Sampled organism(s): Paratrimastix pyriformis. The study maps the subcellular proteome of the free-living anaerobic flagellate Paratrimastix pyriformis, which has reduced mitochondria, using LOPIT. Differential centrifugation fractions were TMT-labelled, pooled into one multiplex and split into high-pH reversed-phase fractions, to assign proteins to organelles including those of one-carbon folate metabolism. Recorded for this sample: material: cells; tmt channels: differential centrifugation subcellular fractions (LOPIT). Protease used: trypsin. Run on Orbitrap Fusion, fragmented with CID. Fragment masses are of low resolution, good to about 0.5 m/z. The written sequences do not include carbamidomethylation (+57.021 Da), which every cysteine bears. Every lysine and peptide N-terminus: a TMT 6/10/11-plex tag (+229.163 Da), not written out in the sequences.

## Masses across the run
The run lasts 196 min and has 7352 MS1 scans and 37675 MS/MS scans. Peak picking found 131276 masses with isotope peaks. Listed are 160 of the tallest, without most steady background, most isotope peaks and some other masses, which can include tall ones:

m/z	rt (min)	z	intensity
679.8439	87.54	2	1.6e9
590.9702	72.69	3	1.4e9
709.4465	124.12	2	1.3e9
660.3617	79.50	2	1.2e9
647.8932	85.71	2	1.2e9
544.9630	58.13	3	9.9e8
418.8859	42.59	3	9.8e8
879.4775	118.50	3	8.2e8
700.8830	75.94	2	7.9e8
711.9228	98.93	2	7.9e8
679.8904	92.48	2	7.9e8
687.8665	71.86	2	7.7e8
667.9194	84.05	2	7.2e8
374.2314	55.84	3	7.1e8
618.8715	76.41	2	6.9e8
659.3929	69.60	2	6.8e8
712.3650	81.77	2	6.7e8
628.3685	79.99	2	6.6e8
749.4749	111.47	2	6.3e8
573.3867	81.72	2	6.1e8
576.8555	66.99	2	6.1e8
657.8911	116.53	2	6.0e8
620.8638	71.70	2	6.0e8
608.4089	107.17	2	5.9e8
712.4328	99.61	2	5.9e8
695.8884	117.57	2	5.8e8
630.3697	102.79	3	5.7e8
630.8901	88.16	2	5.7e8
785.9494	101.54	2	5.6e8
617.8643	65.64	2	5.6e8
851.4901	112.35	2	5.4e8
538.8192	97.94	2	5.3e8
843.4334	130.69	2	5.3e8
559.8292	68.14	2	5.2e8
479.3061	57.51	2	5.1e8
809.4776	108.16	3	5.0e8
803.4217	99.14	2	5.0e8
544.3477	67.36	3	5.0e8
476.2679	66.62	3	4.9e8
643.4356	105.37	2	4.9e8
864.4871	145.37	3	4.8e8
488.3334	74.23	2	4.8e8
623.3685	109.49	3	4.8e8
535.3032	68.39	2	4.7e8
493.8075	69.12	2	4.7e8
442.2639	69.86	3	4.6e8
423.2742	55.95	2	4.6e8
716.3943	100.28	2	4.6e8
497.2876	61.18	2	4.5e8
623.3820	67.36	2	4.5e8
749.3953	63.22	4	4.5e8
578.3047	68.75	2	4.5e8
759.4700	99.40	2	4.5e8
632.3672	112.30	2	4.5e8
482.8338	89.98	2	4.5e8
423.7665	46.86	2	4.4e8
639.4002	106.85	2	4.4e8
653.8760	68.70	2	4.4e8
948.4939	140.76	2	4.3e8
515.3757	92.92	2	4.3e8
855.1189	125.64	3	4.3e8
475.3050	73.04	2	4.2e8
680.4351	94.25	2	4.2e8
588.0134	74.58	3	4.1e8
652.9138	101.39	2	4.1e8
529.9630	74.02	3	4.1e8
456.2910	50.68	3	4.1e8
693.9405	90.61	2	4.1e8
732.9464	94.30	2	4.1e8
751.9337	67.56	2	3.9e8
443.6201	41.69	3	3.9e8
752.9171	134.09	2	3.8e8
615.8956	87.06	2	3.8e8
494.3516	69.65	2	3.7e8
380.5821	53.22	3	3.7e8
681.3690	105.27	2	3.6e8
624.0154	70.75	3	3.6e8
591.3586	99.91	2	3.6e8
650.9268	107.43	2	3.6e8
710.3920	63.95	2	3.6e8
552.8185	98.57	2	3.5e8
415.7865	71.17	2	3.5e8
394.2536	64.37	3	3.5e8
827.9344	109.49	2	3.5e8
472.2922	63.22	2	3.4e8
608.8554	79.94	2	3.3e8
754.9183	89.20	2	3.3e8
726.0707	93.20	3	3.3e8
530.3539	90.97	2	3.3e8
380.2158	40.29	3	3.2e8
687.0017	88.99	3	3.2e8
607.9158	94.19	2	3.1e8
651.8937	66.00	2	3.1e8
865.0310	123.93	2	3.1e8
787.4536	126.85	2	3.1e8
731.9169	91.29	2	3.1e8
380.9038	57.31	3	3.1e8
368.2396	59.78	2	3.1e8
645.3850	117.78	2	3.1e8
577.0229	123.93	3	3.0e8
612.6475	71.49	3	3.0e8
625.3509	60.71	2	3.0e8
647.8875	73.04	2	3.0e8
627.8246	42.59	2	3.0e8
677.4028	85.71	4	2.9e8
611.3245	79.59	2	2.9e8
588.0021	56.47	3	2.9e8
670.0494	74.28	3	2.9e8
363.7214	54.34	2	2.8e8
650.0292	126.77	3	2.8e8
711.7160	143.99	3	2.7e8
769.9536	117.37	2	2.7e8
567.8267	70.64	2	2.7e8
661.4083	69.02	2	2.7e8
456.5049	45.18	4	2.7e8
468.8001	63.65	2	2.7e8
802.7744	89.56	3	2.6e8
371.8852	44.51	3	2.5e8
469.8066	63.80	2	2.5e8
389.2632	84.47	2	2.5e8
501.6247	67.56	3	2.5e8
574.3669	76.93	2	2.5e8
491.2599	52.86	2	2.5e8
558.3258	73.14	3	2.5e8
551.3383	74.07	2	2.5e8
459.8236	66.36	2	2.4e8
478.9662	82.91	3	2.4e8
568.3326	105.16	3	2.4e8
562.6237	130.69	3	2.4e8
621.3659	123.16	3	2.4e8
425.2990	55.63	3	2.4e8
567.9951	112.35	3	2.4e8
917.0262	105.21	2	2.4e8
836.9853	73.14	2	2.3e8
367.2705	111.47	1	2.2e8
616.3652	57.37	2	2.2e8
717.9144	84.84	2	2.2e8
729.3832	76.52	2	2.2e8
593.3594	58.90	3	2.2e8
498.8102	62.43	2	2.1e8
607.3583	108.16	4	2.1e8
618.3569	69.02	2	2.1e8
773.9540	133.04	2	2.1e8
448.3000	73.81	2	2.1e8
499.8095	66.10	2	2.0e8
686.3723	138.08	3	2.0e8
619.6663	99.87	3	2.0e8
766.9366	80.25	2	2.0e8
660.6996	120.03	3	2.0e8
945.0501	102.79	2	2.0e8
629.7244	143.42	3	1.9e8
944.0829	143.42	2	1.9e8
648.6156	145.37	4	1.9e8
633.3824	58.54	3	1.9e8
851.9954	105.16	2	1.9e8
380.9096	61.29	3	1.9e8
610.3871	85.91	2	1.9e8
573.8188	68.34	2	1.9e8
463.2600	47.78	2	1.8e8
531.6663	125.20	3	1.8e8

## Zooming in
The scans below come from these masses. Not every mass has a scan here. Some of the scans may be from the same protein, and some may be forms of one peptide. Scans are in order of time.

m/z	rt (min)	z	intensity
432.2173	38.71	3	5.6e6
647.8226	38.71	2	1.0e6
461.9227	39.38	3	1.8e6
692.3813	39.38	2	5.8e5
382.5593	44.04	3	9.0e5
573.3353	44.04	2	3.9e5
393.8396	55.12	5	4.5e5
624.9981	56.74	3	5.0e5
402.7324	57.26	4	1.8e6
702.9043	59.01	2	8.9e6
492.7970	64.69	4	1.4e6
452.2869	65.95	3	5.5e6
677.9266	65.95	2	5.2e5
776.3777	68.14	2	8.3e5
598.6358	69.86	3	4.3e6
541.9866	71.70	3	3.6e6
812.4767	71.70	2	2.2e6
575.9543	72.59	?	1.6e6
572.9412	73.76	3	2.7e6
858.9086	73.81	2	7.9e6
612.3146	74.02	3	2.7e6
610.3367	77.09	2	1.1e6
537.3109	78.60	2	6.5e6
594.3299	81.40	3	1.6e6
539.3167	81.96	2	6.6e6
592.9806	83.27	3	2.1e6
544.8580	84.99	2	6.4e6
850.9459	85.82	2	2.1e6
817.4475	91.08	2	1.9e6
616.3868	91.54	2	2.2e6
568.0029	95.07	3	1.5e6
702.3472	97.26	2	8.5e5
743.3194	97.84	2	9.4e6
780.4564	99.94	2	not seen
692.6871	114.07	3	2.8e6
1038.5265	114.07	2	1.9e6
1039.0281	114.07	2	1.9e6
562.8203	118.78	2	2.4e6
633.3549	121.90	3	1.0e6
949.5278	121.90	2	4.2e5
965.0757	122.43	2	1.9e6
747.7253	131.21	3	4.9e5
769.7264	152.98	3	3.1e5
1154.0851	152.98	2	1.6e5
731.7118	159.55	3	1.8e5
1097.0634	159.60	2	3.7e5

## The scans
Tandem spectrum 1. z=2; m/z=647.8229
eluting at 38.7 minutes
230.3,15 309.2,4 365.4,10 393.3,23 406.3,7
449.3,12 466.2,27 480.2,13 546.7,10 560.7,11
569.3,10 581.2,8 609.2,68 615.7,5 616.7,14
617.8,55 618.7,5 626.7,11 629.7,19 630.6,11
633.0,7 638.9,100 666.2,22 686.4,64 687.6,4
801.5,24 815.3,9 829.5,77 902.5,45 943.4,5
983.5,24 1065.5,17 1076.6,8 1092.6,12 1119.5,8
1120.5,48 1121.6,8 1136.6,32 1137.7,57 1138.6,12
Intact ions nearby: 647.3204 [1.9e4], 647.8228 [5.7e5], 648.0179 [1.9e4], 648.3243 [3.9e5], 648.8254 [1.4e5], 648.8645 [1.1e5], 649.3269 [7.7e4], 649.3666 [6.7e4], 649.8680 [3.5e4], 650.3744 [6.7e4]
Explained peaks: 466.2 -> y4; 686.4 -> y6; 815.3 -> y7; 902.5 -> y8; 393.3 -> b1; 480.2 -> b2; 609.2 -> b3; 666.2 -> b4; 829.5 -> b5; 983.5 -> b7; 1120.5 -> b8; 560.7 -> b8²⁺; 449.3 -> y4-NH3; 365.4 -> a1; 581.2 -> a3; 801.5 -> a5; 1092.6 -> a8; 638.9 -> precursor-H2O²⁺; 1121.6 -> b8 iso1
Sequence: YSEGYPGHR 99%
Protein: Serine hydroxymethyltransferase (PAPYR_1430, M4QUY1)

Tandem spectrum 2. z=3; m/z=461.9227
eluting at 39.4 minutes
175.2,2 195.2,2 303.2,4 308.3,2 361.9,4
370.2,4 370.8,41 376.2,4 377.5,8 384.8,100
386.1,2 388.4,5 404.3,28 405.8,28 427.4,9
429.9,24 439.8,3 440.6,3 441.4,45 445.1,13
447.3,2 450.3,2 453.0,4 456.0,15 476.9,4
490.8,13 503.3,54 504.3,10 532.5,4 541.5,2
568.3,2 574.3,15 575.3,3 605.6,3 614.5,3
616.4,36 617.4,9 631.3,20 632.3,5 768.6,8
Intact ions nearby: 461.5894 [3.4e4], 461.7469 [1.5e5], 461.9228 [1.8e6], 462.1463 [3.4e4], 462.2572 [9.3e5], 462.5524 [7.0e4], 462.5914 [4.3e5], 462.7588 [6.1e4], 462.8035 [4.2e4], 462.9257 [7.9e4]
Explained peaks: 175.2 -> y1; 404.3 -> y4; 503.3 -> y5; 616.4 -> y6; 377.5 -> y7²⁺; 405.8 -> y8²⁺; 445.1 -> b2; 574.3 -> b3; 631.3 -> b4; 768.6 -> b5; 384.8 -> b5²⁺; 441.4 -> b6²⁺; 490.8 -> b7²⁺; 541.5 -> b8²⁺; 605.6 -> b10²⁺; 456.0 -> precursor-H2O³⁺; 504.3 -> y5 iso1; 575.3 -> b3 iso1; 617.4 -> y6 iso1; 632.3 -> b4 iso1
Sequence: TNEGHLVTAGR 99%
Protein: FAD-dependent oxidoreductase (PAPYR_1887, A0ABQ8UW21)

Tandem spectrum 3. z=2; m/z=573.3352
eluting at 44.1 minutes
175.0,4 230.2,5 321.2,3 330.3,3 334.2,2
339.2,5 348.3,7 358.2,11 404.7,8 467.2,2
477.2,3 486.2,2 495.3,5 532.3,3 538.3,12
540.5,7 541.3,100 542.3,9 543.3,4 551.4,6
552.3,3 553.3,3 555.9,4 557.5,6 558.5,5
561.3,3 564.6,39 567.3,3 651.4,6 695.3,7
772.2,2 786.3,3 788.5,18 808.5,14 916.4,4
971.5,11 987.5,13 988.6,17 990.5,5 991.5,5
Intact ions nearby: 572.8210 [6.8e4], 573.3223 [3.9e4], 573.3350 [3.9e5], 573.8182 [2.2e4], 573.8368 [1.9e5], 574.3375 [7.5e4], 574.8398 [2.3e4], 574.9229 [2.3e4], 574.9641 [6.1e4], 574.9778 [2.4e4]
Explained peaks: 175.0 -> y1; 651.4 -> y5; 788.5 -> y6; 358.2 -> b1; 495.3 -> b2; 695.3 -> b4; 808.5 -> b5; 971.5 -> b6; 321.2 -> y2-NH3; 477.2 -> b2-H2O; 330.3 -> a1; 467.2 -> a2; 564.6 -> precursor-H2O²⁺
Sequence: QHSLLYR 90%
Protein: Membrane bound O-acyl transferase family protein (PAPYR_6529, A0ABQ8UHG5)

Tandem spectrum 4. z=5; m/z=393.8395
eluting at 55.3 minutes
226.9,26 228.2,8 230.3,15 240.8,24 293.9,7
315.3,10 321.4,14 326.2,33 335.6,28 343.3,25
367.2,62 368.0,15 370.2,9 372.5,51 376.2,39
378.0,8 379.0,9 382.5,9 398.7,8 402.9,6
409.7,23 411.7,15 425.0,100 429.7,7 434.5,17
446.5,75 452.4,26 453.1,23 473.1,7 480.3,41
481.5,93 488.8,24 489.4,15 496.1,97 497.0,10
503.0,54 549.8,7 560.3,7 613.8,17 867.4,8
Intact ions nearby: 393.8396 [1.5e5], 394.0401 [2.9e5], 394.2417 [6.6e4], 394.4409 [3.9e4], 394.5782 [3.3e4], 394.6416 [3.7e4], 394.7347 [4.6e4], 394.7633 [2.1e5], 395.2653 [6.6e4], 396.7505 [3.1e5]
Explained peaks: 376.2 -> y1; 425.0 -> y3²⁺; 481.5 -> y4²⁺; 549.8 -> y5²⁺; 613.8 -> y7²⁺; 409.7 -> y7³⁺; 496.1 -> y9³⁺; 343.3 -> b1; 480.3 -> b2; 240.8 -> b2²⁺; 370.2 -> b4²⁺; 398.7 -> b5²⁺; 867.4 -> b6; 434.5 -> b6²⁺; 503.0 -> b7²⁺; 411.7 -> b9³⁺; 315.3 -> a1; 367.2 -> y5³⁺ or y2²⁺; 452.4 -> a2 or y8³⁺
Sequence: IHMQGAHLDKK 99%
Protein: Nicotinic receptor-associated protein 1 (PAPYR_5258, A0ABQ8UIB4)

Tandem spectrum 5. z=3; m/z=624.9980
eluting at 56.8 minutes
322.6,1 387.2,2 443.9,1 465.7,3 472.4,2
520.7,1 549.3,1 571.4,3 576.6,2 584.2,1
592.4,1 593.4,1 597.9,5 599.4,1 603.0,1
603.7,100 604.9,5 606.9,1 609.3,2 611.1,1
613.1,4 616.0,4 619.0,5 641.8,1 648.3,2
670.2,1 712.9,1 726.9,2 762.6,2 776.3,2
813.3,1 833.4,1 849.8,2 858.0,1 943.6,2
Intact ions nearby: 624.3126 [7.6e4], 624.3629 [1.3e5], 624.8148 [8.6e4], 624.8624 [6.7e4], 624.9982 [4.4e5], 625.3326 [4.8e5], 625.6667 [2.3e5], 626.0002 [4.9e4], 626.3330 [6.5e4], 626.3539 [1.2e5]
Explained peaks: 648.3 -> y6; 776.3 -> y7; 465.7 -> y9²⁺; 387.2 -> b4²⁺; 472.4 -> b6²⁺; 619.0 -> precursor-H2O³⁺
Sequence: REEELGPGQGGIVM[+15.9949]R 99%
Protein: FAD-dependent oxidoreductase (PAPYR_1887, A0ABQ8UW21)

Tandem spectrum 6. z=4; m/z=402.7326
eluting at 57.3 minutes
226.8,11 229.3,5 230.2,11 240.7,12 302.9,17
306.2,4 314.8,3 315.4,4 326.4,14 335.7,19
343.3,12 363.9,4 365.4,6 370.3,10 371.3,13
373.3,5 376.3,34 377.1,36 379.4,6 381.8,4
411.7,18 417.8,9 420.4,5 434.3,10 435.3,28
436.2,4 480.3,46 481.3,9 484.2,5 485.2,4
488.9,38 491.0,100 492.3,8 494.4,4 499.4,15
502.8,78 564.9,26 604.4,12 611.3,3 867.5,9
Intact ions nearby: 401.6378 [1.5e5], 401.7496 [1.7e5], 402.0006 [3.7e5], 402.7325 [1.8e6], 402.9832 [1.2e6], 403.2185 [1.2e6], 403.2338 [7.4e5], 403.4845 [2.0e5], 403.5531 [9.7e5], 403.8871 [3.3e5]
Compared with scan 4, the neutral mass is about 357.26 Da lighter. Recurring here: that scan's b2, b2²⁺, b4²⁺, b6, b6²⁺, b7²⁺, b9³⁺ and y1. Moved by the same mass, divided by the ion's charge: that scan's y4²⁺ to 302.9 (y3²⁺ here), y5²⁺ to 371.3 (y4²⁺ here), y7²⁺ to 435.3 (y6²⁺ here), y9³⁺ to 377.1 (y8³⁺ here).
Explained peaks: 376.3 -> y1; 604.4 -> y3; 302.9 -> y3²⁺; 371.3 -> y4²⁺; 435.3 -> y6²⁺; 499.4 -> y7²⁺; 564.9 -> y8²⁺; 377.1 -> y8³⁺; 343.3 -> b1; 480.3 -> b2; 240.7 -> b2²⁺; 611.3 -> b3; 306.2 -> b3²⁺; 370.3 -> b4²⁺; 867.5 -> b6; 434.3 -> b6²⁺; 502.8 -> b7²⁺; 335.7 -> b7³⁺; 411.7 -> b9³⁺; 315.4 -> a1; 481.3 -> b2 iso1
Sequence: IHMQGAHLDK 99%
Protein: Nicotinic receptor-associated protein 1 (PAPYR_5258, A0ABQ8UIB4)

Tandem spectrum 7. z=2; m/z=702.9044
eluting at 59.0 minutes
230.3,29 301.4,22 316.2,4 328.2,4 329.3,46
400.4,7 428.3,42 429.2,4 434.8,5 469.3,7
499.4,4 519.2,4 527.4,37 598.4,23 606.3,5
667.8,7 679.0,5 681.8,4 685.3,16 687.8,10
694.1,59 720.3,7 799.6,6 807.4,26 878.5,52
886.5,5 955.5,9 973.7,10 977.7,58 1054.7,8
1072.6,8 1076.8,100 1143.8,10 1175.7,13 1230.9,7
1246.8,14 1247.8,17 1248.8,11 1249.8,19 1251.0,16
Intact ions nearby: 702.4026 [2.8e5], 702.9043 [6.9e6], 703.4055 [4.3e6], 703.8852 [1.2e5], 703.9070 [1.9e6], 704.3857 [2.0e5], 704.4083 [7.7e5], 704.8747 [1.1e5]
Explained peaks: 519.2 -> y5; 606.3 -> y6; 720.3 -> y7; 807.4 -> y8; 878.5 -> y9; 977.7 -> y10; 1076.8 -> y11; 329.3 -> b1; 428.3 -> b2; 527.4 -> b3; 598.4 -> b4; 685.3 -> b5; 799.6 -> b6; 886.5 -> b7; 973.7 -> b8; 1072.6 -> b9; 1143.8 -> b10; 1230.9 -> b11; 316.2 -> y3-NH3; 955.5 -> b8-H2O; 1054.7 -> b9-H2O; 301.4 -> a1; 400.4 -> a2; 499.4 -> a3; 694.1 -> precursor-H2O²⁺; 429.2 -> b2 iso1
Sequence: VVVASNSSVASR 99%
Protein: FAD-dependent oxidoreductase (PAPYR_1887, A0ABQ8UW21)

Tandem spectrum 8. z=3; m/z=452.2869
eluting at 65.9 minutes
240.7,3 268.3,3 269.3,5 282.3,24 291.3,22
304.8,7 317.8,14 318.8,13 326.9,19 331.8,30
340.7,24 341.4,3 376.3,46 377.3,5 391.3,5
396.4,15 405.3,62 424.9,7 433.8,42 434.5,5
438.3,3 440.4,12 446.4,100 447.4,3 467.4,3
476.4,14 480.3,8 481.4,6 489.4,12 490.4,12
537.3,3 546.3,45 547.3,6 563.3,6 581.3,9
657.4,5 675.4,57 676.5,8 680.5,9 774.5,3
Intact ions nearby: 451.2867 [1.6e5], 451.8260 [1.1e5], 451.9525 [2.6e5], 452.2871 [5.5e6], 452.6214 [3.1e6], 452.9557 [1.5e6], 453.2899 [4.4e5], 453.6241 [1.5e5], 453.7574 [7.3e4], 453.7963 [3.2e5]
Explained peaks: 376.3 -> y1; 489.4 -> y2; 546.3 -> y3; 675.4 -> y4; 774.5 -> y5; 438.3 -> y6²⁺; 480.3 -> b2; 240.7 -> b2²⁺; 581.3 -> b3; 291.3 -> b3²⁺; 680.5 -> b4; 340.7 -> b4²⁺; 405.3 -> b5²⁺; 433.8 -> b6²⁺; 657.4 -> y4-H2O; 563.3 -> b3-H2O; 331.8 -> b4-H2O²⁺; 396.4 -> b5-H2O²⁺; 446.4 -> precursor-H2O³⁺; 377.3 -> y1 iso1; 547.3 -> y3 iso1; 676.5 -> y4 iso1
Sequence: LHTVEGIK 99%
Protein: ATP-dependent RNA helicase TDRD9 (PAPYR_10848, A0ABQ8U524)

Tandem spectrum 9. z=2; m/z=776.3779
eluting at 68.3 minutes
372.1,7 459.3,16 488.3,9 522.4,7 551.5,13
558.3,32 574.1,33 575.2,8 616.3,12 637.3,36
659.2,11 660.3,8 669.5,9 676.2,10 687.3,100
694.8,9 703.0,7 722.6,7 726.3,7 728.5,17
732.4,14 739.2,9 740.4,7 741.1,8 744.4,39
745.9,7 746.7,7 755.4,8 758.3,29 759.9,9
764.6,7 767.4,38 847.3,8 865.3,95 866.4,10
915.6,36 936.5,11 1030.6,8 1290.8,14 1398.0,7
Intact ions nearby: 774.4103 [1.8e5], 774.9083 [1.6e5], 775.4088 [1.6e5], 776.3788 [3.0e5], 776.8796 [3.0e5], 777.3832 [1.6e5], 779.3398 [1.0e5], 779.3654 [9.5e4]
Explained peaks: 616.3 -> y5; 687.3 -> y6; 915.6 -> y8; 1030.6 -> y9; 522.4 -> b2; 637.3 -> b3; 865.3 -> b5; 936.5 -> b6; 1290.8 -> b9; 669.5 -> y6-H2O; 732.4 -> b4-H2O; 847.3 -> b5-H2O; 722.6 -> a4; 767.4 -> precursor-H2O²⁺; 866.4 -> b5 iso1
Sequence: YEDLDAPQESR 99%
Protein: C2H2-type zinc finger transcription factor (PAPYR_2400, A0ABQ8US40)

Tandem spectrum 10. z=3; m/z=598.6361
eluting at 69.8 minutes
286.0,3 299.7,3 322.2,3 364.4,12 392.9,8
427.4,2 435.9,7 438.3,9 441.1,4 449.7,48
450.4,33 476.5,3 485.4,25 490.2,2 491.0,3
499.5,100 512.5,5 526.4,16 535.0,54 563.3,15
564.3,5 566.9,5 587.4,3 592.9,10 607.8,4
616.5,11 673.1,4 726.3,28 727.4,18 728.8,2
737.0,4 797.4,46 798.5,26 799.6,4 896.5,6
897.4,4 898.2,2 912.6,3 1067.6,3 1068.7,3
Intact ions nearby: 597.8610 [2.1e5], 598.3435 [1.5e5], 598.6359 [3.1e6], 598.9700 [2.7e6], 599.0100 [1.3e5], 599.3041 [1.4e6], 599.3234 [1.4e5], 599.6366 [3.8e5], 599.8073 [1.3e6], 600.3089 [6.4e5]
Explained peaks: 322.2 -> y2; 563.3 -> y4; 726.3 -> y5; 797.4 -> y6; 896.5 -> y7; 1067.6 -> y9; 438.3 -> b2; 299.7 -> b3²⁺; 364.4 -> b4²⁺; 392.9 -> b5²⁺; 449.7 -> b6²⁺; 499.5 -> b7²⁺; 535.0 -> b8²⁺; 616.5 -> b9²⁺; 737.0 -> b11²⁺; 490.2 -> b7-H2O²⁺; 592.9 -> precursor-H2O³⁺; 564.3 -> y4 iso1; 798.5 -> y6 iso1; 897.4 -> y7 iso1
Sequence: AHCEGNVAYIQFR 99%
Protein: ATP-dependent RNA helicase TDRD9 (PAPYR_10848, A0ABQ8U524)

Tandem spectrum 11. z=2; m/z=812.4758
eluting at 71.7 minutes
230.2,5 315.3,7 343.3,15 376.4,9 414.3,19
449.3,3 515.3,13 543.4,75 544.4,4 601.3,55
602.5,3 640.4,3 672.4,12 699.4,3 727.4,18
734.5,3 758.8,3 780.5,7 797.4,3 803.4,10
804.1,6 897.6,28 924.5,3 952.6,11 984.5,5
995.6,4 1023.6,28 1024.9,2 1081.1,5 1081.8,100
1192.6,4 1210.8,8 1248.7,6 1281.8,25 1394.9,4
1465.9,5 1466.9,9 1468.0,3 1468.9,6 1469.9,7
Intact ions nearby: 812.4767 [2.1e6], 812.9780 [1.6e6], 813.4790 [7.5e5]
Explained peaks: 376.4 -> y1; 601.3 -> y3; 672.4 -> y4; 897.6 -> y6; 449.3 -> y6²⁺; 984.5 -> y7; 1081.8 -> y8; 1210.8 -> y9; 1281.8 -> y10; 343.3 -> b1; 414.3 -> b2; 543.4 -> b3; 640.4 -> b4; 727.4 -> b5; 952.6 -> b7; 1023.6 -> b8; 1248.7 -> b10; 1192.6 -> y9-H2O; 315.3 -> a1; 515.3 -> a3; 699.4 -> a5; 924.5 -> a7; 995.6 -> a8; 803.4 -> precursor-H2O²⁺; 544.4 -> b3 iso1; 602.5 -> y3 iso1
Sequence: IAEPSPQAPQK 99%
Protein: FAD-dependent oxidoreductase (PAPYR_1887, A0ABQ8UW21)

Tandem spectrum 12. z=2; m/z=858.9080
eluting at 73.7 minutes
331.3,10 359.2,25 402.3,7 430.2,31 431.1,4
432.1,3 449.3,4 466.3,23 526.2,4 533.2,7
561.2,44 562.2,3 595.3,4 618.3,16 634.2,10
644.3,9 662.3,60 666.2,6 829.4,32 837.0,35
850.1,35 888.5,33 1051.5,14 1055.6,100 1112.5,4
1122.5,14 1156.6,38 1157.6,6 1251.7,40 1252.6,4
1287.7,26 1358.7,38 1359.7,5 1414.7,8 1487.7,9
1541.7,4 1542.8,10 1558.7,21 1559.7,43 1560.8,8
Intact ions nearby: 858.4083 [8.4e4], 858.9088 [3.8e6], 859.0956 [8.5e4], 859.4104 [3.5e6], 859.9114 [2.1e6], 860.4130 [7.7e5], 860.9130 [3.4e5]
Explained peaks: 466.3 -> y3; 595.3 -> y4; 666.2 -> y5; 829.4 -> y6; 1055.6 -> y8; 1156.6 -> y9; 1287.7 -> y10; 1358.7 -> y11; 359.2 -> b1; 430.2 -> b2; 561.2 -> b3; 662.3 -> b4; 888.5 -> b6; 1051.5 -> b7; 1122.5 -> b8; 1251.7 -> b9; 1414.7 -> b10; 1542.8 -> b11; 449.3 -> y3-NH3; 331.3 -> a1; 402.3 -> a2; 533.2 -> a3; 634.2 -> a4; 644.3 -> b4-H2O or y10²⁺; 850.1 -> precursor-H2O²⁺; 431.1 -> b2 iso1; 562.2 -> b3 iso1; 1157.6 -> y9 iso1; 1252.6 -> b9 iso1; 1359.7 -> y11 iso1
Sequence: EAMTPEYAEYQR 99%
Protein: Serine hydroxymethyltransferase (PAPYR_1430, M4QUY1)

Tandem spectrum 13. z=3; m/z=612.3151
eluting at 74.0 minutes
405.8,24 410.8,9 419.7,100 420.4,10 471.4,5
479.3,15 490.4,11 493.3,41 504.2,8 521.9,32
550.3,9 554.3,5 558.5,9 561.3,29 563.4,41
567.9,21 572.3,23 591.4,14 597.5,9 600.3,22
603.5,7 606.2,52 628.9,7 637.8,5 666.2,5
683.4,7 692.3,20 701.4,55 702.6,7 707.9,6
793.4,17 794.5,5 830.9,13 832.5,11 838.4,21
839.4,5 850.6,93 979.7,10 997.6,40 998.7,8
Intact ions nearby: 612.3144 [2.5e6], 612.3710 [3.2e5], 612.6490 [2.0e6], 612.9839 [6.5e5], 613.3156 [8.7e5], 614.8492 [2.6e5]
Explained peaks: 504.2 -> y4; 561.3 -> y5; 692.3 -> y6; 793.4 -> y7; 997.6 -> y9; 567.9 -> y10²⁺; 471.4 -> b2; 701.4 -> b4; 838.4 -> b5; 419.7 -> b5²⁺; 521.9 -> b7²⁺; 637.8 -> b9²⁺; 830.9 -> b13²⁺; 490.4 -> y9-H2O²⁺; 554.3 -> b3-H2O; 563.4 -> b8-H2O²⁺; 628.9 -> b9-H2O²⁺; 707.9 -> b11-H2O²⁺; 493.3 -> b6²⁺ or y13³⁺; 572.3 -> b3 or b8²⁺; 606.2 -> precursor-H2O³⁺; 702.6 -> b4 iso1; 794.5 -> y7 iso1; 839.4 -> b5 iso1; 998.7 -> y9 iso1
Sequence: QLTEHFGTMGTVER 99%
Protein: ATP-dependent RNA helicase TDRD9 (PAPYR_10848, A0ABQ8U524)

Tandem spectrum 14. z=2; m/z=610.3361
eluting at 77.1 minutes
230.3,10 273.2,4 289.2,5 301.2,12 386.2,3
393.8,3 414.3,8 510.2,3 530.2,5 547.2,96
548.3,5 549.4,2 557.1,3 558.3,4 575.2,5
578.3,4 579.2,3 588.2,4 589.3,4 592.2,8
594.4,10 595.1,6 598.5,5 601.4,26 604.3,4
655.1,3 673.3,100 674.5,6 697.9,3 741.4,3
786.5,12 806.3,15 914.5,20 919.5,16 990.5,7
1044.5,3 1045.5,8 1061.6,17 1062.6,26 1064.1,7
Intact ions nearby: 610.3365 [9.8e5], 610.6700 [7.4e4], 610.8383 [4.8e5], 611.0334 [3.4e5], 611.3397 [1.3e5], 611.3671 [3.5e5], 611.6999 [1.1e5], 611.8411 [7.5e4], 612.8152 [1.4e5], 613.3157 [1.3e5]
Explained peaks: 547.2 -> y4; 806.3 -> y7; 919.5 -> y8; 301.2 -> b1; 414.3 -> b2; 558.3 -> b4; 673.3 -> b5; 786.5 -> b6; 914.5 -> b7; 1045.5 -> b8; 289.2 -> y2-NH3; 530.2 -> y4-NH3; 273.2 -> a1; 386.2 -> a2; 601.4 -> precursor-H2O²⁺; 548.3 -> y4 iso1; 674.5 -> b5 iso1
Sequence: ALGSDLQMR 99%
Protein: Serine hydroxymethyltransferase (PAPYR_1430, M4QUY1)

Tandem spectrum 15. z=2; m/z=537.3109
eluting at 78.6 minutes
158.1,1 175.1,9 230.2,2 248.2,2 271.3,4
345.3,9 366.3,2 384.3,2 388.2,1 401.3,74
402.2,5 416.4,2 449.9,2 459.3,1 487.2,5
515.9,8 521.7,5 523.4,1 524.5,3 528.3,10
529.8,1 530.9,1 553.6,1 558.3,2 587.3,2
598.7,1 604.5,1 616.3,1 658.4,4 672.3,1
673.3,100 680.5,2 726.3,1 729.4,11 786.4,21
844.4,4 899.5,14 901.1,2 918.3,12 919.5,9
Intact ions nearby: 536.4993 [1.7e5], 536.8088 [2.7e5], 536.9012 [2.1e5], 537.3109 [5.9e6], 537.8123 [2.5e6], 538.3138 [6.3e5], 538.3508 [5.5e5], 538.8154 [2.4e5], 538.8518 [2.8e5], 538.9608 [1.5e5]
Explained peaks: 175.1 -> y1; 401.3 -> y3; 658.4 -> y6; 729.4 -> y7; 345.3 -> b1; 487.2 -> b3; 558.3 -> b4; 673.3 -> b5; 786.4 -> b6; 899.5 -> b7; 271.3 -> y2-NH3; 384.3 -> y3-NH3; 528.3 -> precursor-H2O²⁺; 402.2 -> y3 iso1
Sequence: DAAADLLR 99%
Protein: ATP-dependent RNA helicase TDRD9 (PAPYR_10848, A0ABQ8U524)

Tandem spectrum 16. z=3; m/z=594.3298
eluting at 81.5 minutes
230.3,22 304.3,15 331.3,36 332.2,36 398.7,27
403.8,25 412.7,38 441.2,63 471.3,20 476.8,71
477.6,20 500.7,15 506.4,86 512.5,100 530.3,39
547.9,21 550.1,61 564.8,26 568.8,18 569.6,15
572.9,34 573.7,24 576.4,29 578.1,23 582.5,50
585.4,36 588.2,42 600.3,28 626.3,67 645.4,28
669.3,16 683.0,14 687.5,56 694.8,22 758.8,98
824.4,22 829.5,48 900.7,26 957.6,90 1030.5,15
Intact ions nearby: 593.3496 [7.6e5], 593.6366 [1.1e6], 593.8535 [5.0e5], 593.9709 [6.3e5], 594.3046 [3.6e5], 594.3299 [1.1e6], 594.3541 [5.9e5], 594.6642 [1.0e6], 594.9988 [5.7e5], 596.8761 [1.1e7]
Explained peaks: 304.3 -> y2; 530.3 -> y4; 645.4 -> y5; 758.8 -> y6; 829.5 -> y7; 900.7 -> y8; 957.6 -> y9; 547.9 -> y10²⁺; 471.3 -> b3; 600.3 -> b4; 687.5 -> b5; 824.4 -> b6; 412.7 -> b6²⁺; 441.2 -> b7²⁺; 476.8 -> b8²⁺; 512.5 -> b9²⁺; 568.8 -> b10²⁺; 626.3 -> b11²⁺; 582.5 -> b4-H2O or y11-H2O²⁺
Sequence: VAAESHGAAIDLIER 99%
Protein: FAD-dependent oxidoreductase (PAPYR_1887, A0ABQ8UW21)

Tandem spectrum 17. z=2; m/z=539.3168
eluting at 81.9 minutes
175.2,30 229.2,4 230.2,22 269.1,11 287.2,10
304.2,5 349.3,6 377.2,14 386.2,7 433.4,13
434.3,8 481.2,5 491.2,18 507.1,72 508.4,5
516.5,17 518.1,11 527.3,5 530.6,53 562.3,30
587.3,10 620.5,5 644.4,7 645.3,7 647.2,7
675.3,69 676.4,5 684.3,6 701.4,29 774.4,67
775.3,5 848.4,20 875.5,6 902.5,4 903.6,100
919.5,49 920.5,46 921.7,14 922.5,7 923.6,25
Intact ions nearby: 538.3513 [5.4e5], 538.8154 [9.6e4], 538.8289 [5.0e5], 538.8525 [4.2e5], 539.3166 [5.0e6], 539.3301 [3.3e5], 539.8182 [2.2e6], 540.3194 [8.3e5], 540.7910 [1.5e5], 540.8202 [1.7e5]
Explained peaks: 175.2 -> y1; 304.2 -> y2; 516.5 -> y4; 587.3 -> y5; 701.4 -> y6; 377.2 -> b1; 491.2 -> b2; 562.3 -> b3; 675.3 -> b4; 774.4 -> b5; 903.6 -> b6; 287.2 -> y2-NH3; 386.2 -> y3-NH3; 684.3 -> y6-NH3; 349.3 -> a1; 875.5 -> a6; 530.6 -> precursor-H2O²⁺; 676.4 -> b4 iso1; 775.3 -> b5 iso1
Sequence: FNALVER 95%
Protein: Membrane bound O-acyl transferase family protein (PAPYR_6529, A0ABQ8UHG5)

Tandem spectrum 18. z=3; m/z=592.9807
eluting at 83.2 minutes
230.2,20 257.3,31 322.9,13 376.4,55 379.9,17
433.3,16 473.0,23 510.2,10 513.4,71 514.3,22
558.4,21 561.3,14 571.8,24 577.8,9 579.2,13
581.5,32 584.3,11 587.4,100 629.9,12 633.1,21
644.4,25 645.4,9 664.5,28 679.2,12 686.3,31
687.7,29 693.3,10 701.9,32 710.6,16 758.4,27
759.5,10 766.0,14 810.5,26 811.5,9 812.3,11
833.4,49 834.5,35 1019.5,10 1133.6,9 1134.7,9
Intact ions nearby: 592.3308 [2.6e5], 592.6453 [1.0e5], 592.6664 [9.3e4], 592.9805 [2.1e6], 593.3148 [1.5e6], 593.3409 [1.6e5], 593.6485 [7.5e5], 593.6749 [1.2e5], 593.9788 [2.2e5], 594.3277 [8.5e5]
Explained peaks: 376.4 -> y1; 513.4 -> y2; 257.3 -> y2²⁺; 644.4 -> y3; 322.9 -> y3²⁺; 758.4 -> y4; 379.9 -> y4²⁺; 473.0 -> y5²⁺; 710.6 -> y9²⁺; 686.3 -> b4; 833.4 -> b5; 1019.5 -> b6; 510.2 -> b6²⁺; 1133.6 -> b7; 633.1 -> b8²⁺; 558.4 -> b3 or b7-H2O²⁺; 514.3 -> y2 iso1; 645.4 -> y3 iso1; 759.5 -> y4 iso1
Sequence: QAEQFWNMHK 99%
Protein: C2H2-type zinc finger transcription factor (PAPYR_2400, A0ABQ8US40)

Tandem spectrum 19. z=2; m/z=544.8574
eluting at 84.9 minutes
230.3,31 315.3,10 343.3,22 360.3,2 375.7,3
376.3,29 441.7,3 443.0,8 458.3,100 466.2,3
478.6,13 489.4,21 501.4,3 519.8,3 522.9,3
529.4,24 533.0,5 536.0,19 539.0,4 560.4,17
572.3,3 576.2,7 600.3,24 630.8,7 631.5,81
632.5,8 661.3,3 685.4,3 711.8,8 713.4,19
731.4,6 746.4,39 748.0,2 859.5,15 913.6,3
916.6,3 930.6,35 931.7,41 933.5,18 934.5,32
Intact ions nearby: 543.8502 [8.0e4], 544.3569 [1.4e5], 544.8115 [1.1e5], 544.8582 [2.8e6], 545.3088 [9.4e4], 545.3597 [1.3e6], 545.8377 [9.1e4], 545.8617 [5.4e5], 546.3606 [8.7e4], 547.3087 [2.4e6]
Explained peaks: nothing assigned
Sequence: no reliable match

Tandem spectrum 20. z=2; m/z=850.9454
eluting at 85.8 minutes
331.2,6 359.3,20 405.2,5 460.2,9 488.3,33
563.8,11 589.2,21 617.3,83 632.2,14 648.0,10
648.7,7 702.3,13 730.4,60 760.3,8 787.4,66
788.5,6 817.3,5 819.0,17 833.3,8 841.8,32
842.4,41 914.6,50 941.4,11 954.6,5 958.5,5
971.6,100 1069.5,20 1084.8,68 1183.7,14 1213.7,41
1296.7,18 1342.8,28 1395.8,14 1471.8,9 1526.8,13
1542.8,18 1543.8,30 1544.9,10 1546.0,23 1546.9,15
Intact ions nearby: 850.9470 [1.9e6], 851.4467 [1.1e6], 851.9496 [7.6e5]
Explained peaks: 405.2 -> y3; 632.2 -> y6; 760.3 -> y7; 817.3 -> y8; 914.6 -> y9; 971.6 -> y10; 1084.8 -> y11; 1213.7 -> y12; 1342.8 -> y13; 359.3 -> b1; 488.3 -> b2; 617.3 -> b3; 730.4 -> b4; 787.4 -> b5; 941.4 -> b7; 1069.5 -> b8; 1183.7 -> b10; 1296.7 -> b11; 1395.8 -> b12; 1526.8 -> b13; 954.6 -> y10-NH3; 331.2 -> a1; 460.2 -> a2; 589.2 -> a3; 702.3 -> a4; 842.4 -> precursor-H2O²⁺; 788.5 -> b5 iso1
Sequence: EEELGPGQGGIVMR 99%
Protein: FAD-dependent oxidoreductase (PAPYR_1887, A0ABQ8UW21)

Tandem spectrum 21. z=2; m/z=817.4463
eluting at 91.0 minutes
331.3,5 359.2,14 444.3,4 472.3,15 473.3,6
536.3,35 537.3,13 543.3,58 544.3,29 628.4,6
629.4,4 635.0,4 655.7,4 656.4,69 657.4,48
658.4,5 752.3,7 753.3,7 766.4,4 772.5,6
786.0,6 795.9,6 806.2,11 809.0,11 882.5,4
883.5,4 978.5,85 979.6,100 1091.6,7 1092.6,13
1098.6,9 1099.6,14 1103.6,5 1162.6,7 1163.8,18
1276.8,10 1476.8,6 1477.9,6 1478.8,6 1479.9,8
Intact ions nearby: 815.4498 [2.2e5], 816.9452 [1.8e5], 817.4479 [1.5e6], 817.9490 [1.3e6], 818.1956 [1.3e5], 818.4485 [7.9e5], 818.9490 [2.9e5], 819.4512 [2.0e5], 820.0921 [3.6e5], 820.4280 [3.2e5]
Explained peaks: 536.3 -> y2; 752.3 -> y4; 978.5 -> y6; 1091.6 -> y7; 1162.6 -> y8; 359.2 -> b1; 472.3 -> b2; 543.3 -> b3; 656.4 -> b4; 753.3 -> b5; 882.5 -> b6; 1098.6 -> b8; 331.3 -> a1; 444.3 -> a2; 628.4 -> a4; 473.3 -> b2 iso1; 537.3 -> y2 iso1
Sequence: EIAIPETDCK 99%
Protein: IFT27 (PAPYR_485, A0ABQ8UVR8)

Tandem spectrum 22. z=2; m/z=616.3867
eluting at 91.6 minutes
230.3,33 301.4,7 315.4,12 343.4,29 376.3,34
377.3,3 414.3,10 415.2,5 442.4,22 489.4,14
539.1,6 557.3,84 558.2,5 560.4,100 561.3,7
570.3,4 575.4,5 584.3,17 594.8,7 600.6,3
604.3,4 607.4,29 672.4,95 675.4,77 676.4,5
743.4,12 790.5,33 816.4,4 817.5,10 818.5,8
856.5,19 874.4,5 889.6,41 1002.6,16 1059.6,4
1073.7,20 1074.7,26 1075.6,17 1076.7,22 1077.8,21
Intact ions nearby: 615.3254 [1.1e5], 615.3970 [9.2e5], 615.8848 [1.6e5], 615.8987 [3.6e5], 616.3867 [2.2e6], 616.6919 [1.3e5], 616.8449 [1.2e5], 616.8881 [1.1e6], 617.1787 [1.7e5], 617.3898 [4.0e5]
Explained peaks: 376.3 -> y1; 489.4 -> y2; 560.4 -> y3; 675.4 -> y4; 790.5 -> y5; 889.6 -> y6; 343.4 -> b1; 442.4 -> b2; 557.3 -> b3; 672.4 -> b4; 743.4 -> b5; 856.5 -> b6; 315.4 -> a1; 414.3 -> a2; 607.4 -> precursor-H2O²⁺; 377.3 -> y1 iso1; 558.2 -> b3 iso1; 561.3 -> y3 iso1; 676.4 -> y4 iso1
Sequence: LVDDALK 99%
Protein: ENTH domain-containing protein (PAPYR_2659, A0ABQ8UNU1)

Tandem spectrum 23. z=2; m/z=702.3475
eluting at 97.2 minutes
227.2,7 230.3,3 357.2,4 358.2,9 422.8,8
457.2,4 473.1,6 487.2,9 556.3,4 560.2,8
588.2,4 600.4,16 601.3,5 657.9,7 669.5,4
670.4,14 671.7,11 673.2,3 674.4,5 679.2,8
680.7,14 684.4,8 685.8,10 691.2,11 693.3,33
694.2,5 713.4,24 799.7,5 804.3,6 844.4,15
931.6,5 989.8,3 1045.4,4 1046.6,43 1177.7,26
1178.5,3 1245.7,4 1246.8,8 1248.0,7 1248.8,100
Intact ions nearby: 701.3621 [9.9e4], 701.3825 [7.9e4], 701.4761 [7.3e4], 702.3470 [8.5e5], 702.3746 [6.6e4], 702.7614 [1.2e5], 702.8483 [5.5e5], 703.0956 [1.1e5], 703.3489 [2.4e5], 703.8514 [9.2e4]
Explained peaks: 227.2 -> y2; 358.2 -> y3; 473.1 -> y4; 560.2 -> y5; 691.2 -> y6; 804.3 -> y7; 1045.4 -> y10; 487.2 -> b3; 600.4 -> b4; 713.4 -> b5; 844.4 -> b6; 931.6 -> b7; 1046.6 -> b8; 1177.7 -> b9; 1248.8 -> b10; 673.2 -> y6-H2O; 693.3 -> precursor-H2O²⁺; 601.3 -> b4 iso1; 1178.5 -> b9 iso1
Sequence: EGAILMSDMAH 99%
Protein: Serine hydroxymethyltransferase (PAPYR_1430, M4QUY1)

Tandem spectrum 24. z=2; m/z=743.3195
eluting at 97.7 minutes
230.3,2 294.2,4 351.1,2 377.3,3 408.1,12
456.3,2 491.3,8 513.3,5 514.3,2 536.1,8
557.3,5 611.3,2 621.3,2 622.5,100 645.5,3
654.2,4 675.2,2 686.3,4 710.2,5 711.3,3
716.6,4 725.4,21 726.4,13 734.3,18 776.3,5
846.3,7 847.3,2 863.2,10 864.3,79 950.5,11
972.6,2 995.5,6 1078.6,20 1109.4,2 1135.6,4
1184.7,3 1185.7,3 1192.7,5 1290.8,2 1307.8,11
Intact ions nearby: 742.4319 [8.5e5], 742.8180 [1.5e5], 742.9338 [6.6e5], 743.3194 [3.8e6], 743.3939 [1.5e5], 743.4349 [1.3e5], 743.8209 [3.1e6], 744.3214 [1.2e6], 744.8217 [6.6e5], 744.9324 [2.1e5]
Explained peaks: 294.2 -> y2; 351.1 -> y3; 408.1 -> y4; 536.1 -> y5; 710.2 -> y7; 864.3 -> y9; 995.5 -> y10; 1109.4 -> y11; 377.3 -> b1; 491.3 -> b2; 622.5 -> b3; 776.3 -> b5; 863.2 -> b6; 950.5 -> b7; 1078.6 -> b8; 1135.6 -> b9; 1192.7 -> b10; 1307.8 -> b11; 1290.8 -> b11-NH3; 734.3 -> precursor-H2O²⁺
Sequence: FNMPGSSQGGDC 99%
Protein: Serine hydroxymethyltransferase (PAPYR_1430, M4QUY1)

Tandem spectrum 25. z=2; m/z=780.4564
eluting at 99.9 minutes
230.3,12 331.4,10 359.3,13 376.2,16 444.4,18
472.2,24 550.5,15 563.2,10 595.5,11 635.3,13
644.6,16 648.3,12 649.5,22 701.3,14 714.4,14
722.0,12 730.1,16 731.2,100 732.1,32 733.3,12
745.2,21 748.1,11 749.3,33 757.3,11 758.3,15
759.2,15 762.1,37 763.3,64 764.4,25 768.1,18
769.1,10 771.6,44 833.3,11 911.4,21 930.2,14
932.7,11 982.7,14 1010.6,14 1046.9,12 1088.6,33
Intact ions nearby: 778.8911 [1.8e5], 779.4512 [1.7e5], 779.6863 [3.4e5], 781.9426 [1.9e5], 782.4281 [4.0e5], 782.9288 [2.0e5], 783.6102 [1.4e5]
Explained peaks: 376.2 -> y1; 550.5 -> y3; 649.5 -> y4; 1088.6 -> y8; 472.2 -> b2; 911.4 -> b6; 1010.6 -> b7; 331.4 -> a1; 444.4 -> a2; 359.3 -> b1 or y1-NH3; 771.6 -> precursor-H2O²⁺
Sequence: ELPNLDVSSK 99%
Protein: Nicotinic receptor-associated protein 1 (PAPYR_5258, A0ABQ8UIB4)

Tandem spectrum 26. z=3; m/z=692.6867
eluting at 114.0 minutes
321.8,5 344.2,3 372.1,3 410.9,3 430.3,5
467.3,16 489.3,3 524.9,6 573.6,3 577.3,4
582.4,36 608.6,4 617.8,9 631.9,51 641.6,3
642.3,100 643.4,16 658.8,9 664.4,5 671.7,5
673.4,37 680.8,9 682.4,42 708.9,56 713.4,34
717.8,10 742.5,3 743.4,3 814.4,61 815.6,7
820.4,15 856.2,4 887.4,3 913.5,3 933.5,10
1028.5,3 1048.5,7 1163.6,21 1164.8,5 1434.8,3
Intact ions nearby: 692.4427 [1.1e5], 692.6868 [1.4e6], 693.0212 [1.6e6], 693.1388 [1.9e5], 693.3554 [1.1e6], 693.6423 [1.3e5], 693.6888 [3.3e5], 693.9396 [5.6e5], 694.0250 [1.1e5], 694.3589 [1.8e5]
Explained peaks: 642.3 -> y5; 321.8 -> y5²⁺; 713.4 -> y6; 814.4 -> y7; 913.5 -> y8; 1028.5 -> y9; 430.3 -> b2; 577.3 -> b3; 820.4 -> b5; 933.5 -> b6; 467.3 -> b6²⁺; 1048.5 -> b7; 524.9 -> b7²⁺; 1163.6 -> b8; 582.4 -> b8²⁺; 631.9 -> b9²⁺; 682.4 -> b10²⁺; 1434.8 -> b11; 717.8 -> b11²⁺; 887.4 -> b14²⁺; 673.4 -> b10-H2O²⁺; 708.9 -> b11-H2O²⁺; 664.4 -> a4; 643.4 -> y5 iso1; 815.6 -> y7 iso1
Sequence: AEFDQLDDVTAPEIQR 99%
Protein: ATP-dependent RNA helicase TDRD9 (PAPYR_10848, A0ABQ8U524)

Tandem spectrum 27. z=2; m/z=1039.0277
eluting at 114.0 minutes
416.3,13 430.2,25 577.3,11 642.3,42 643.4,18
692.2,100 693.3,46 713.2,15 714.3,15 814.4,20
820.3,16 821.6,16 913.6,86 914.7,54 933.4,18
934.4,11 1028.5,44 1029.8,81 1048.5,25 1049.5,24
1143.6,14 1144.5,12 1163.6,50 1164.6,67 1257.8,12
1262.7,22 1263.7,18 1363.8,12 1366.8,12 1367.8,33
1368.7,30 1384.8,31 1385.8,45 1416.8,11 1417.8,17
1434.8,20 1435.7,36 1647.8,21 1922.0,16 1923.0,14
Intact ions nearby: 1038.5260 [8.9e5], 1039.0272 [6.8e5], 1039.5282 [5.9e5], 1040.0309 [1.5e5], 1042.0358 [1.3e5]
Explained peaks: 416.3 -> y3; 642.3 -> y5; 713.2 -> y6; 814.4 -> y7; 913.6 -> y8; 1028.5 -> y9; 1143.6 -> y10; 1384.8 -> y12; 430.2 -> b2; 577.3 -> b3; 692.2 -> b4; 820.3 -> b5; 933.4 -> b6; 1048.5 -> b7; 1163.6 -> b8; 1262.7 -> b9; 1363.8 -> b10; 1434.8 -> b11; 1366.8 -> y12-H2O; 1416.8 -> b11-H2O; 1417.8 -> b11-NH3; 1029.8 -> precursor-H2O²⁺; 643.4 -> y5 iso1; 693.3 -> b4 iso1; 914.7 -> y8 iso1; 934.4 -> b6 iso1; 1144.5 -> y10 iso1; 1263.7 -> b9 iso1
Sequence: AEFDQLDDVTAPEIQR isolated at M+1 99%
Protein: ATP-dependent RNA helicase TDRD9 (PAPYR_10848, A0ABQ8U524)

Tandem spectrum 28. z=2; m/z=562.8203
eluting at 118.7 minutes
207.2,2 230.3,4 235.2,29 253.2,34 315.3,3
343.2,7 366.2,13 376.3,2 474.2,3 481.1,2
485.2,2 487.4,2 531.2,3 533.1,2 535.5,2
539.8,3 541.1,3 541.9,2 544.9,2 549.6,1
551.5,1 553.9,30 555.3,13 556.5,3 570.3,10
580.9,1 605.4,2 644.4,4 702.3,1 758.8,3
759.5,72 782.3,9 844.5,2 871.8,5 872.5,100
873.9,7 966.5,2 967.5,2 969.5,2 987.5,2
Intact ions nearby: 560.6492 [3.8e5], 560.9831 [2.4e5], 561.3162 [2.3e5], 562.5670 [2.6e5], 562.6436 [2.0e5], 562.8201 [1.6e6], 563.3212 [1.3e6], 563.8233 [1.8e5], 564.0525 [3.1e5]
Explained peaks: 253.2 -> y2; 366.2 -> y3; 782.3 -> y7; 343.2 -> b1; 474.2 -> b2; 531.2 -> b3; 644.4 -> b4; 759.5 -> b5; 872.5 -> b6; 969.5 -> b7; 235.2 -> y2-H2O; 315.3 -> a1; 844.5 -> a6; 553.9 -> precursor-H2O²⁺
Sequence: IMGLDLPH 99%
Protein: Serine hydroxymethyltransferase (PAPYR_1430, M4QUY1)

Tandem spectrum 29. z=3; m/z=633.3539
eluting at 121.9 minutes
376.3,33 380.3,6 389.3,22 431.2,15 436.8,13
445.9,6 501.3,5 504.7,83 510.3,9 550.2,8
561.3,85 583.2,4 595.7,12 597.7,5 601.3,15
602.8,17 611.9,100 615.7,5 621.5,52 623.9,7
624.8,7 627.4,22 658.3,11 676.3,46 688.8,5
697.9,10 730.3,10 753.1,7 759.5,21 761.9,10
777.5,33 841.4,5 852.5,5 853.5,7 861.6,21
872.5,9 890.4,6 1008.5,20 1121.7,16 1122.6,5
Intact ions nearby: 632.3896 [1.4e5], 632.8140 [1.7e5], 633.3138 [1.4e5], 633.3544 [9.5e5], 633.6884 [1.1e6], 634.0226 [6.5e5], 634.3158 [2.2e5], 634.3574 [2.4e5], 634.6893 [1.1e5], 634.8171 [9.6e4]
Explained peaks: 376.3 -> y1; 676.3 -> y4; 777.5 -> y5; 389.3 -> y5²⁺; 890.4 -> y6; 445.9 -> y6²⁺; 501.3 -> b3; 730.3 -> b5; 861.6 -> b6; 431.2 -> b6²⁺; 1008.5 -> b7; 1121.7 -> b8; 611.9 -> b9²⁺; 697.9 -> b11²⁺; 761.9 -> b12²⁺; 658.3 -> y4-H2O; 759.5 -> y5-H2O; 436.8 -> y6-H2O²⁺; 688.8 -> b11-H2O²⁺; 753.1 -> b12-H2O²⁺; 504.7 -> b7²⁺ or y2; 561.3 -> y3 or b8²⁺; 627.4 -> precursor-H2O³⁺; 1122.6 -> b8 iso1
Sequence: SALTQMFLTN[+0.9840]GQK 95%
Protein: IFT27 (PAPYR_485, A0ABQ8UVR8)

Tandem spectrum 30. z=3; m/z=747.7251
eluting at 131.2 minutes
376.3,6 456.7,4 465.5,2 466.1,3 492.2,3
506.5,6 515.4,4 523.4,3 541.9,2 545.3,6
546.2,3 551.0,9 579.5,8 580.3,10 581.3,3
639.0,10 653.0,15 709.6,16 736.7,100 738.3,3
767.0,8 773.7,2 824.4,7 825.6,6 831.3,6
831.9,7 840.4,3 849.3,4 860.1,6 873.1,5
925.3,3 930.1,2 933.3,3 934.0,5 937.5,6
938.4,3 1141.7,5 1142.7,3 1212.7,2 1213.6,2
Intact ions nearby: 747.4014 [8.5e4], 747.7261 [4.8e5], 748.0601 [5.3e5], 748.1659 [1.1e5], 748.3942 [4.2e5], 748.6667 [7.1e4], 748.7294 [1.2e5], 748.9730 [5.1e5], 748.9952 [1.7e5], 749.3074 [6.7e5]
Explained peaks: 376.3 -> y1; 523.4 -> y2; 580.3 -> y3; 824.4 -> y5; 937.5 -> y6; 1141.7 -> y8; 1212.7 -> y9; 545.3 -> b3; 515.4 -> b7²⁺; 551.0 -> b8²⁺; 579.5 -> b9²⁺; 653.0 -> b10²⁺; 709.6 -> b11²⁺; 860.1 -> b14²⁺; 546.2 -> b3 iso1; 581.3 -> y3 iso1; 938.4 -> y6 iso1; 1142.7 -> y8 iso1; 1213.6 -> y9 iso1
Sequence: EADFHTVAGFLDQ[+0.9840]GFK 98%
Protein: Serine hydroxymethyltransferase (PAPYR_1430, M4QUY1)

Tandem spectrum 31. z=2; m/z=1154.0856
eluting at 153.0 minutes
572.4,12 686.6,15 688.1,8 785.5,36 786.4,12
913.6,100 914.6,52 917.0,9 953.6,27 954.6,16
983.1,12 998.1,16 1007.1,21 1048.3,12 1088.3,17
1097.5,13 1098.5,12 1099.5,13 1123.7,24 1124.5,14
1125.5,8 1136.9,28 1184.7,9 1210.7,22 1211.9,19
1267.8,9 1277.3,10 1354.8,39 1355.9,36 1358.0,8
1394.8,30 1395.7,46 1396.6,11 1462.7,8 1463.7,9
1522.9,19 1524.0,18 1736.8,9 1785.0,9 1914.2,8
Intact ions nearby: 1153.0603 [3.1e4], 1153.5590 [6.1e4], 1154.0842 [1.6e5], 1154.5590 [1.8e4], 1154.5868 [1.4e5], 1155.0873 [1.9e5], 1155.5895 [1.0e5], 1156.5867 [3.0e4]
Explained peaks: 953.6 -> y8; 1097.5 -> y10; 1184.7 -> y11; 1394.8 -> y13; 572.4 -> b3; 686.6 -> b4; 913.6 -> b6; 1123.7 -> b8; 1210.7 -> b9; 1267.8 -> b10; 1354.8 -> b11; 1522.9 -> b13; 785.5 -> b5 or y6; 914.6 -> b6 iso1; 954.6 -> y8 iso1; 1124.5 -> b8 iso1; 1211.9 -> b9 iso1; 1355.9 -> b11 iso1; 1524.0 -> b13 iso1
Sequence: WGVNVQPLSGSPANFEVYN 99%
Protein: Serine hydroxymethyltransferase (PAPYR_1430, M4QUY1)

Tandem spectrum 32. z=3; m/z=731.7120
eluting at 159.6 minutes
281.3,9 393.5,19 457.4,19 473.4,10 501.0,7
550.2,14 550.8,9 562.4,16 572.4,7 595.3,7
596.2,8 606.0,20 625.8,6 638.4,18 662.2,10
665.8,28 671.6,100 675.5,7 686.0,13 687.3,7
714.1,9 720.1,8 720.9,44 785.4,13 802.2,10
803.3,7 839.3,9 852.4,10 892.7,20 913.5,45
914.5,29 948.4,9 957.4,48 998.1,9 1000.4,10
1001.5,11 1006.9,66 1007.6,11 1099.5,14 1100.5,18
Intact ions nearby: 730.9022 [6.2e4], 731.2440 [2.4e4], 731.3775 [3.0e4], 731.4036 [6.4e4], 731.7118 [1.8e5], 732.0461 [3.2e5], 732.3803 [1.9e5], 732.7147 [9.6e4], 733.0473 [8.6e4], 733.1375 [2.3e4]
Compared with scan 31, this peptide measures about 114.04 Da lighter. Recurring here: scan 31's b3 and b6. Shifted by that mass: that scan's y8 to 839.3 (y7 here).
Explained peaks: 281.3 -> y2; 671.6 -> y5; 839.3 -> y7; 473.4 -> b2; 572.4 -> b3; 785.4 -> b5; 393.5 -> b5²⁺; 913.5 -> b6; 457.4 -> b6²⁺; 606.0 -> b9²⁺; 892.7 -> b15²⁺; 957.4 -> b16²⁺; 1006.9 -> b17²⁺; 914.5 -> b6 iso1
Sequence: WGVNVQPLSGSPANFEVY 90%
Protein: Serine hydroxymethyltransferase (PAPYR_1430, M4QUY1)

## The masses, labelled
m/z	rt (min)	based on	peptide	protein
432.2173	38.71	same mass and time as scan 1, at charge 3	YSEGYPGHR	Serine hydroxymethyltransferase (M4QUY1)
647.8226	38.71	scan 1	YSEGYPGHR	Serine hydroxymethyltransferase (M4QUY1)
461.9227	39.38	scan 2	TNEGHLVTAGR	FAD-dependent oxidoreductase (A0ABQ8UW21)
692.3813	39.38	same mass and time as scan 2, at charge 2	TNEGHLVTAGR	FAD-dependent oxidoreductase (A0ABQ8UW21)
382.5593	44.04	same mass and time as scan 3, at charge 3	QHSLLYR	Membrane bound O-acyl transferase family protein (A0ABQ8UHG5)
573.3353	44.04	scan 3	QHSLLYR	Membrane bound O-acyl transferase family protein (A0ABQ8UHG5)
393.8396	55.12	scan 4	IHMQGAHLDKK	Nicotinic receptor-associated protein 1 (A0ABQ8UIB4)
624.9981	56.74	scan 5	REEELGPGQGGIVM[+15.9949]R	FAD-dependent oxidoreductase (A0ABQ8UW21)
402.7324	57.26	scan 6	IHMQGAHLDK	Nicotinic receptor-associated protein 1 (A0ABQ8UIB4)
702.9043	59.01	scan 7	VVVASNSSVASR	FAD-dependent oxidoreductase (A0ABQ8UW21)
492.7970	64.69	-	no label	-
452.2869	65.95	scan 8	LHTVEGIK	ATP-dependent RNA helicase TDRD9 (A0ABQ8U524)
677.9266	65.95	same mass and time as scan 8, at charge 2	LHTVEGIK	ATP-dependent RNA helicase TDRD9 (A0ABQ8U524)
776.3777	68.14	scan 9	YEDLDAPQESR	C2H2-type zinc finger transcription factor (A0ABQ8US40)
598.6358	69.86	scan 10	AHCEGNVAYIQFR	ATP-dependent RNA helicase TDRD9 (A0ABQ8U524)
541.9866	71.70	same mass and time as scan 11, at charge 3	IAEPSPQAPQK	FAD-dependent oxidoreductase (A0ABQ8UW21)
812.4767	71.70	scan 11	IAEPSPQAPQK	FAD-dependent oxidoreductase (A0ABQ8UW21)
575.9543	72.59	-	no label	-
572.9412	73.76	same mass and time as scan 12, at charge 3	EAMTPEYAEYQR	Serine hydroxymethyltransferase (M4QUY1)
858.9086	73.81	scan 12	EAMTPEYAEYQR	Serine hydroxymethyltransferase (M4QUY1)
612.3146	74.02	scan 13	QLTEHFGTMGTVER	ATP-dependent RNA helicase TDRD9 (A0ABQ8U524)
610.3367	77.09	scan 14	ALGSDLQMR	Serine hydroxymethyltransferase (M4QUY1)
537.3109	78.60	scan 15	DAAADLLR	ATP-dependent RNA helicase TDRD9 (A0ABQ8U524)
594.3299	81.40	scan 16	VAAESHGAAIDLIER	FAD-dependent oxidoreductase (A0ABQ8UW21)
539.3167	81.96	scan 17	FNALVER	Membrane bound O-acyl transferase family protein (A0ABQ8UHG5)
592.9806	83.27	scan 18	QAEQFWNMHK	C2H2-type zinc finger transcription factor (A0ABQ8US40)
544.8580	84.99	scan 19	no label	-
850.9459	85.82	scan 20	EEELGPGQGGIVMR	FAD-dependent oxidoreductase (A0ABQ8UW21)
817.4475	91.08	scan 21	EIAIPETDCK	IFT27 (A0ABQ8UVR8)
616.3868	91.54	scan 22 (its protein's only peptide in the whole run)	LVDDALK	ENTH domain-containing protein (A0ABQ8UNU1) (rests on one peptide)
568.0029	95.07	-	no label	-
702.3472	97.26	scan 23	EGAILMSDMAH	Serine hydroxymethyltransferase (M4QUY1)
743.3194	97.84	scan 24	FNMPGSSQGGDC	Serine hydroxymethyltransferase (M4QUY1)
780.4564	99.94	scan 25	ELPNLDVSSK	Nicotinic receptor-associated protein 1 (A0ABQ8UIB4)
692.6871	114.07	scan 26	AEFDQLDDVTAPEIQR	ATP-dependent RNA helicase TDRD9 (A0ABQ8U524)
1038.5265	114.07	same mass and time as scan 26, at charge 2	AEFDQLDDVTAPEIQR	ATP-dependent RNA helicase TDRD9 (A0ABQ8U524)
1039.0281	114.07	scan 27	AEFDQLDDVTAPEIQR isolated at M+1	ATP-dependent RNA helicase TDRD9 (A0ABQ8U524)
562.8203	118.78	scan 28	IMGLDLPH	Serine hydroxymethyltransferase (M4QUY1)
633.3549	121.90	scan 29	SALTQMFLTN[+0.9840]GQK	IFT27 (A0ABQ8UVR8)
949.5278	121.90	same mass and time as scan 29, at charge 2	SALTQMFLTN[+0.9840]GQK	IFT27 (A0ABQ8UVR8)
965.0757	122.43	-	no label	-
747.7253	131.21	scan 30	EADFHTVAGFLDQ[+0.9840]GFK	Serine hydroxymethyltransferase (M4QUY1)
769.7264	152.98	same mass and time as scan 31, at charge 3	WGVNVQPLSGSPANFEVYN	Serine hydroxymethyltransferase (M4QUY1)
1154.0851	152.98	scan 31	WGVNVQPLSGSPANFEVYN	Serine hydroxymethyltransferase (M4QUY1)
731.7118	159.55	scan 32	WGVNVQPLSGSPANFEVY	Serine hydroxymethyltransferase (M4QUY1)
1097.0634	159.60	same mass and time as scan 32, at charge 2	WGVNVQPLSGSPANFEVY	Serine hydroxymethyltransferase (M4QUY1)

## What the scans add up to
- Scans 1, 12, 14, 23, 24, 28, 30, 31 and 32: 9 peptides of Serine hydroxymethyltransferase (PAPYR_1430, M4QUY1). These scans cover residues 71-79, 109-127, 136-143, 219-229, 316-327, 335-343, 413-428 and 466-477 of its 477 residues.
- Scans 2, 5, 7, 11, 16 and 20: 6 peptides of FAD-dependent oxidoreductase (PAPYR_1887, A0ABQ8UW21). These scans cover residues 178-188, 296-310, 416-438 and 630-644 of its 716 residues.
- Scans 3 and 17: 2 peptides of Membrane bound O-acyl transferase family protein (PAPYR_6529, A0ABQ8UHG5). These scans cover residues 12-18 and 246-252 of its 490 residues.
- Scans 4, 6 and 25: 3 peptides of Nicotinic receptor-associated protein 1 (PAPYR_5258, A0ABQ8UIB4). These scans cover residues 22-31 and 131-141 of its 572 residues.
- Scans 8, 10, 13, 15, 26 and 27: 5 peptides of ATP-dependent RNA helicase TDRD9 (PAPYR_10848, A0ABQ8U524). These scans cover residues 409-416, 610-625, 959-972, 985-997 and 1008-1015 of its 1284 residues.
- Scans 9 and 18: 2 peptides of C2H2-type zinc finger transcription factor (PAPYR_2400, A0ABQ8US40). These scans cover residues 47-56 and 580-590 of its 653 residues.
- Scans 21 and 29: 2 peptides of IFT27 (PAPYR_485, A0ABQ8UVR8). These scans cover residues 143-155 and 172-181 of its 355 residues.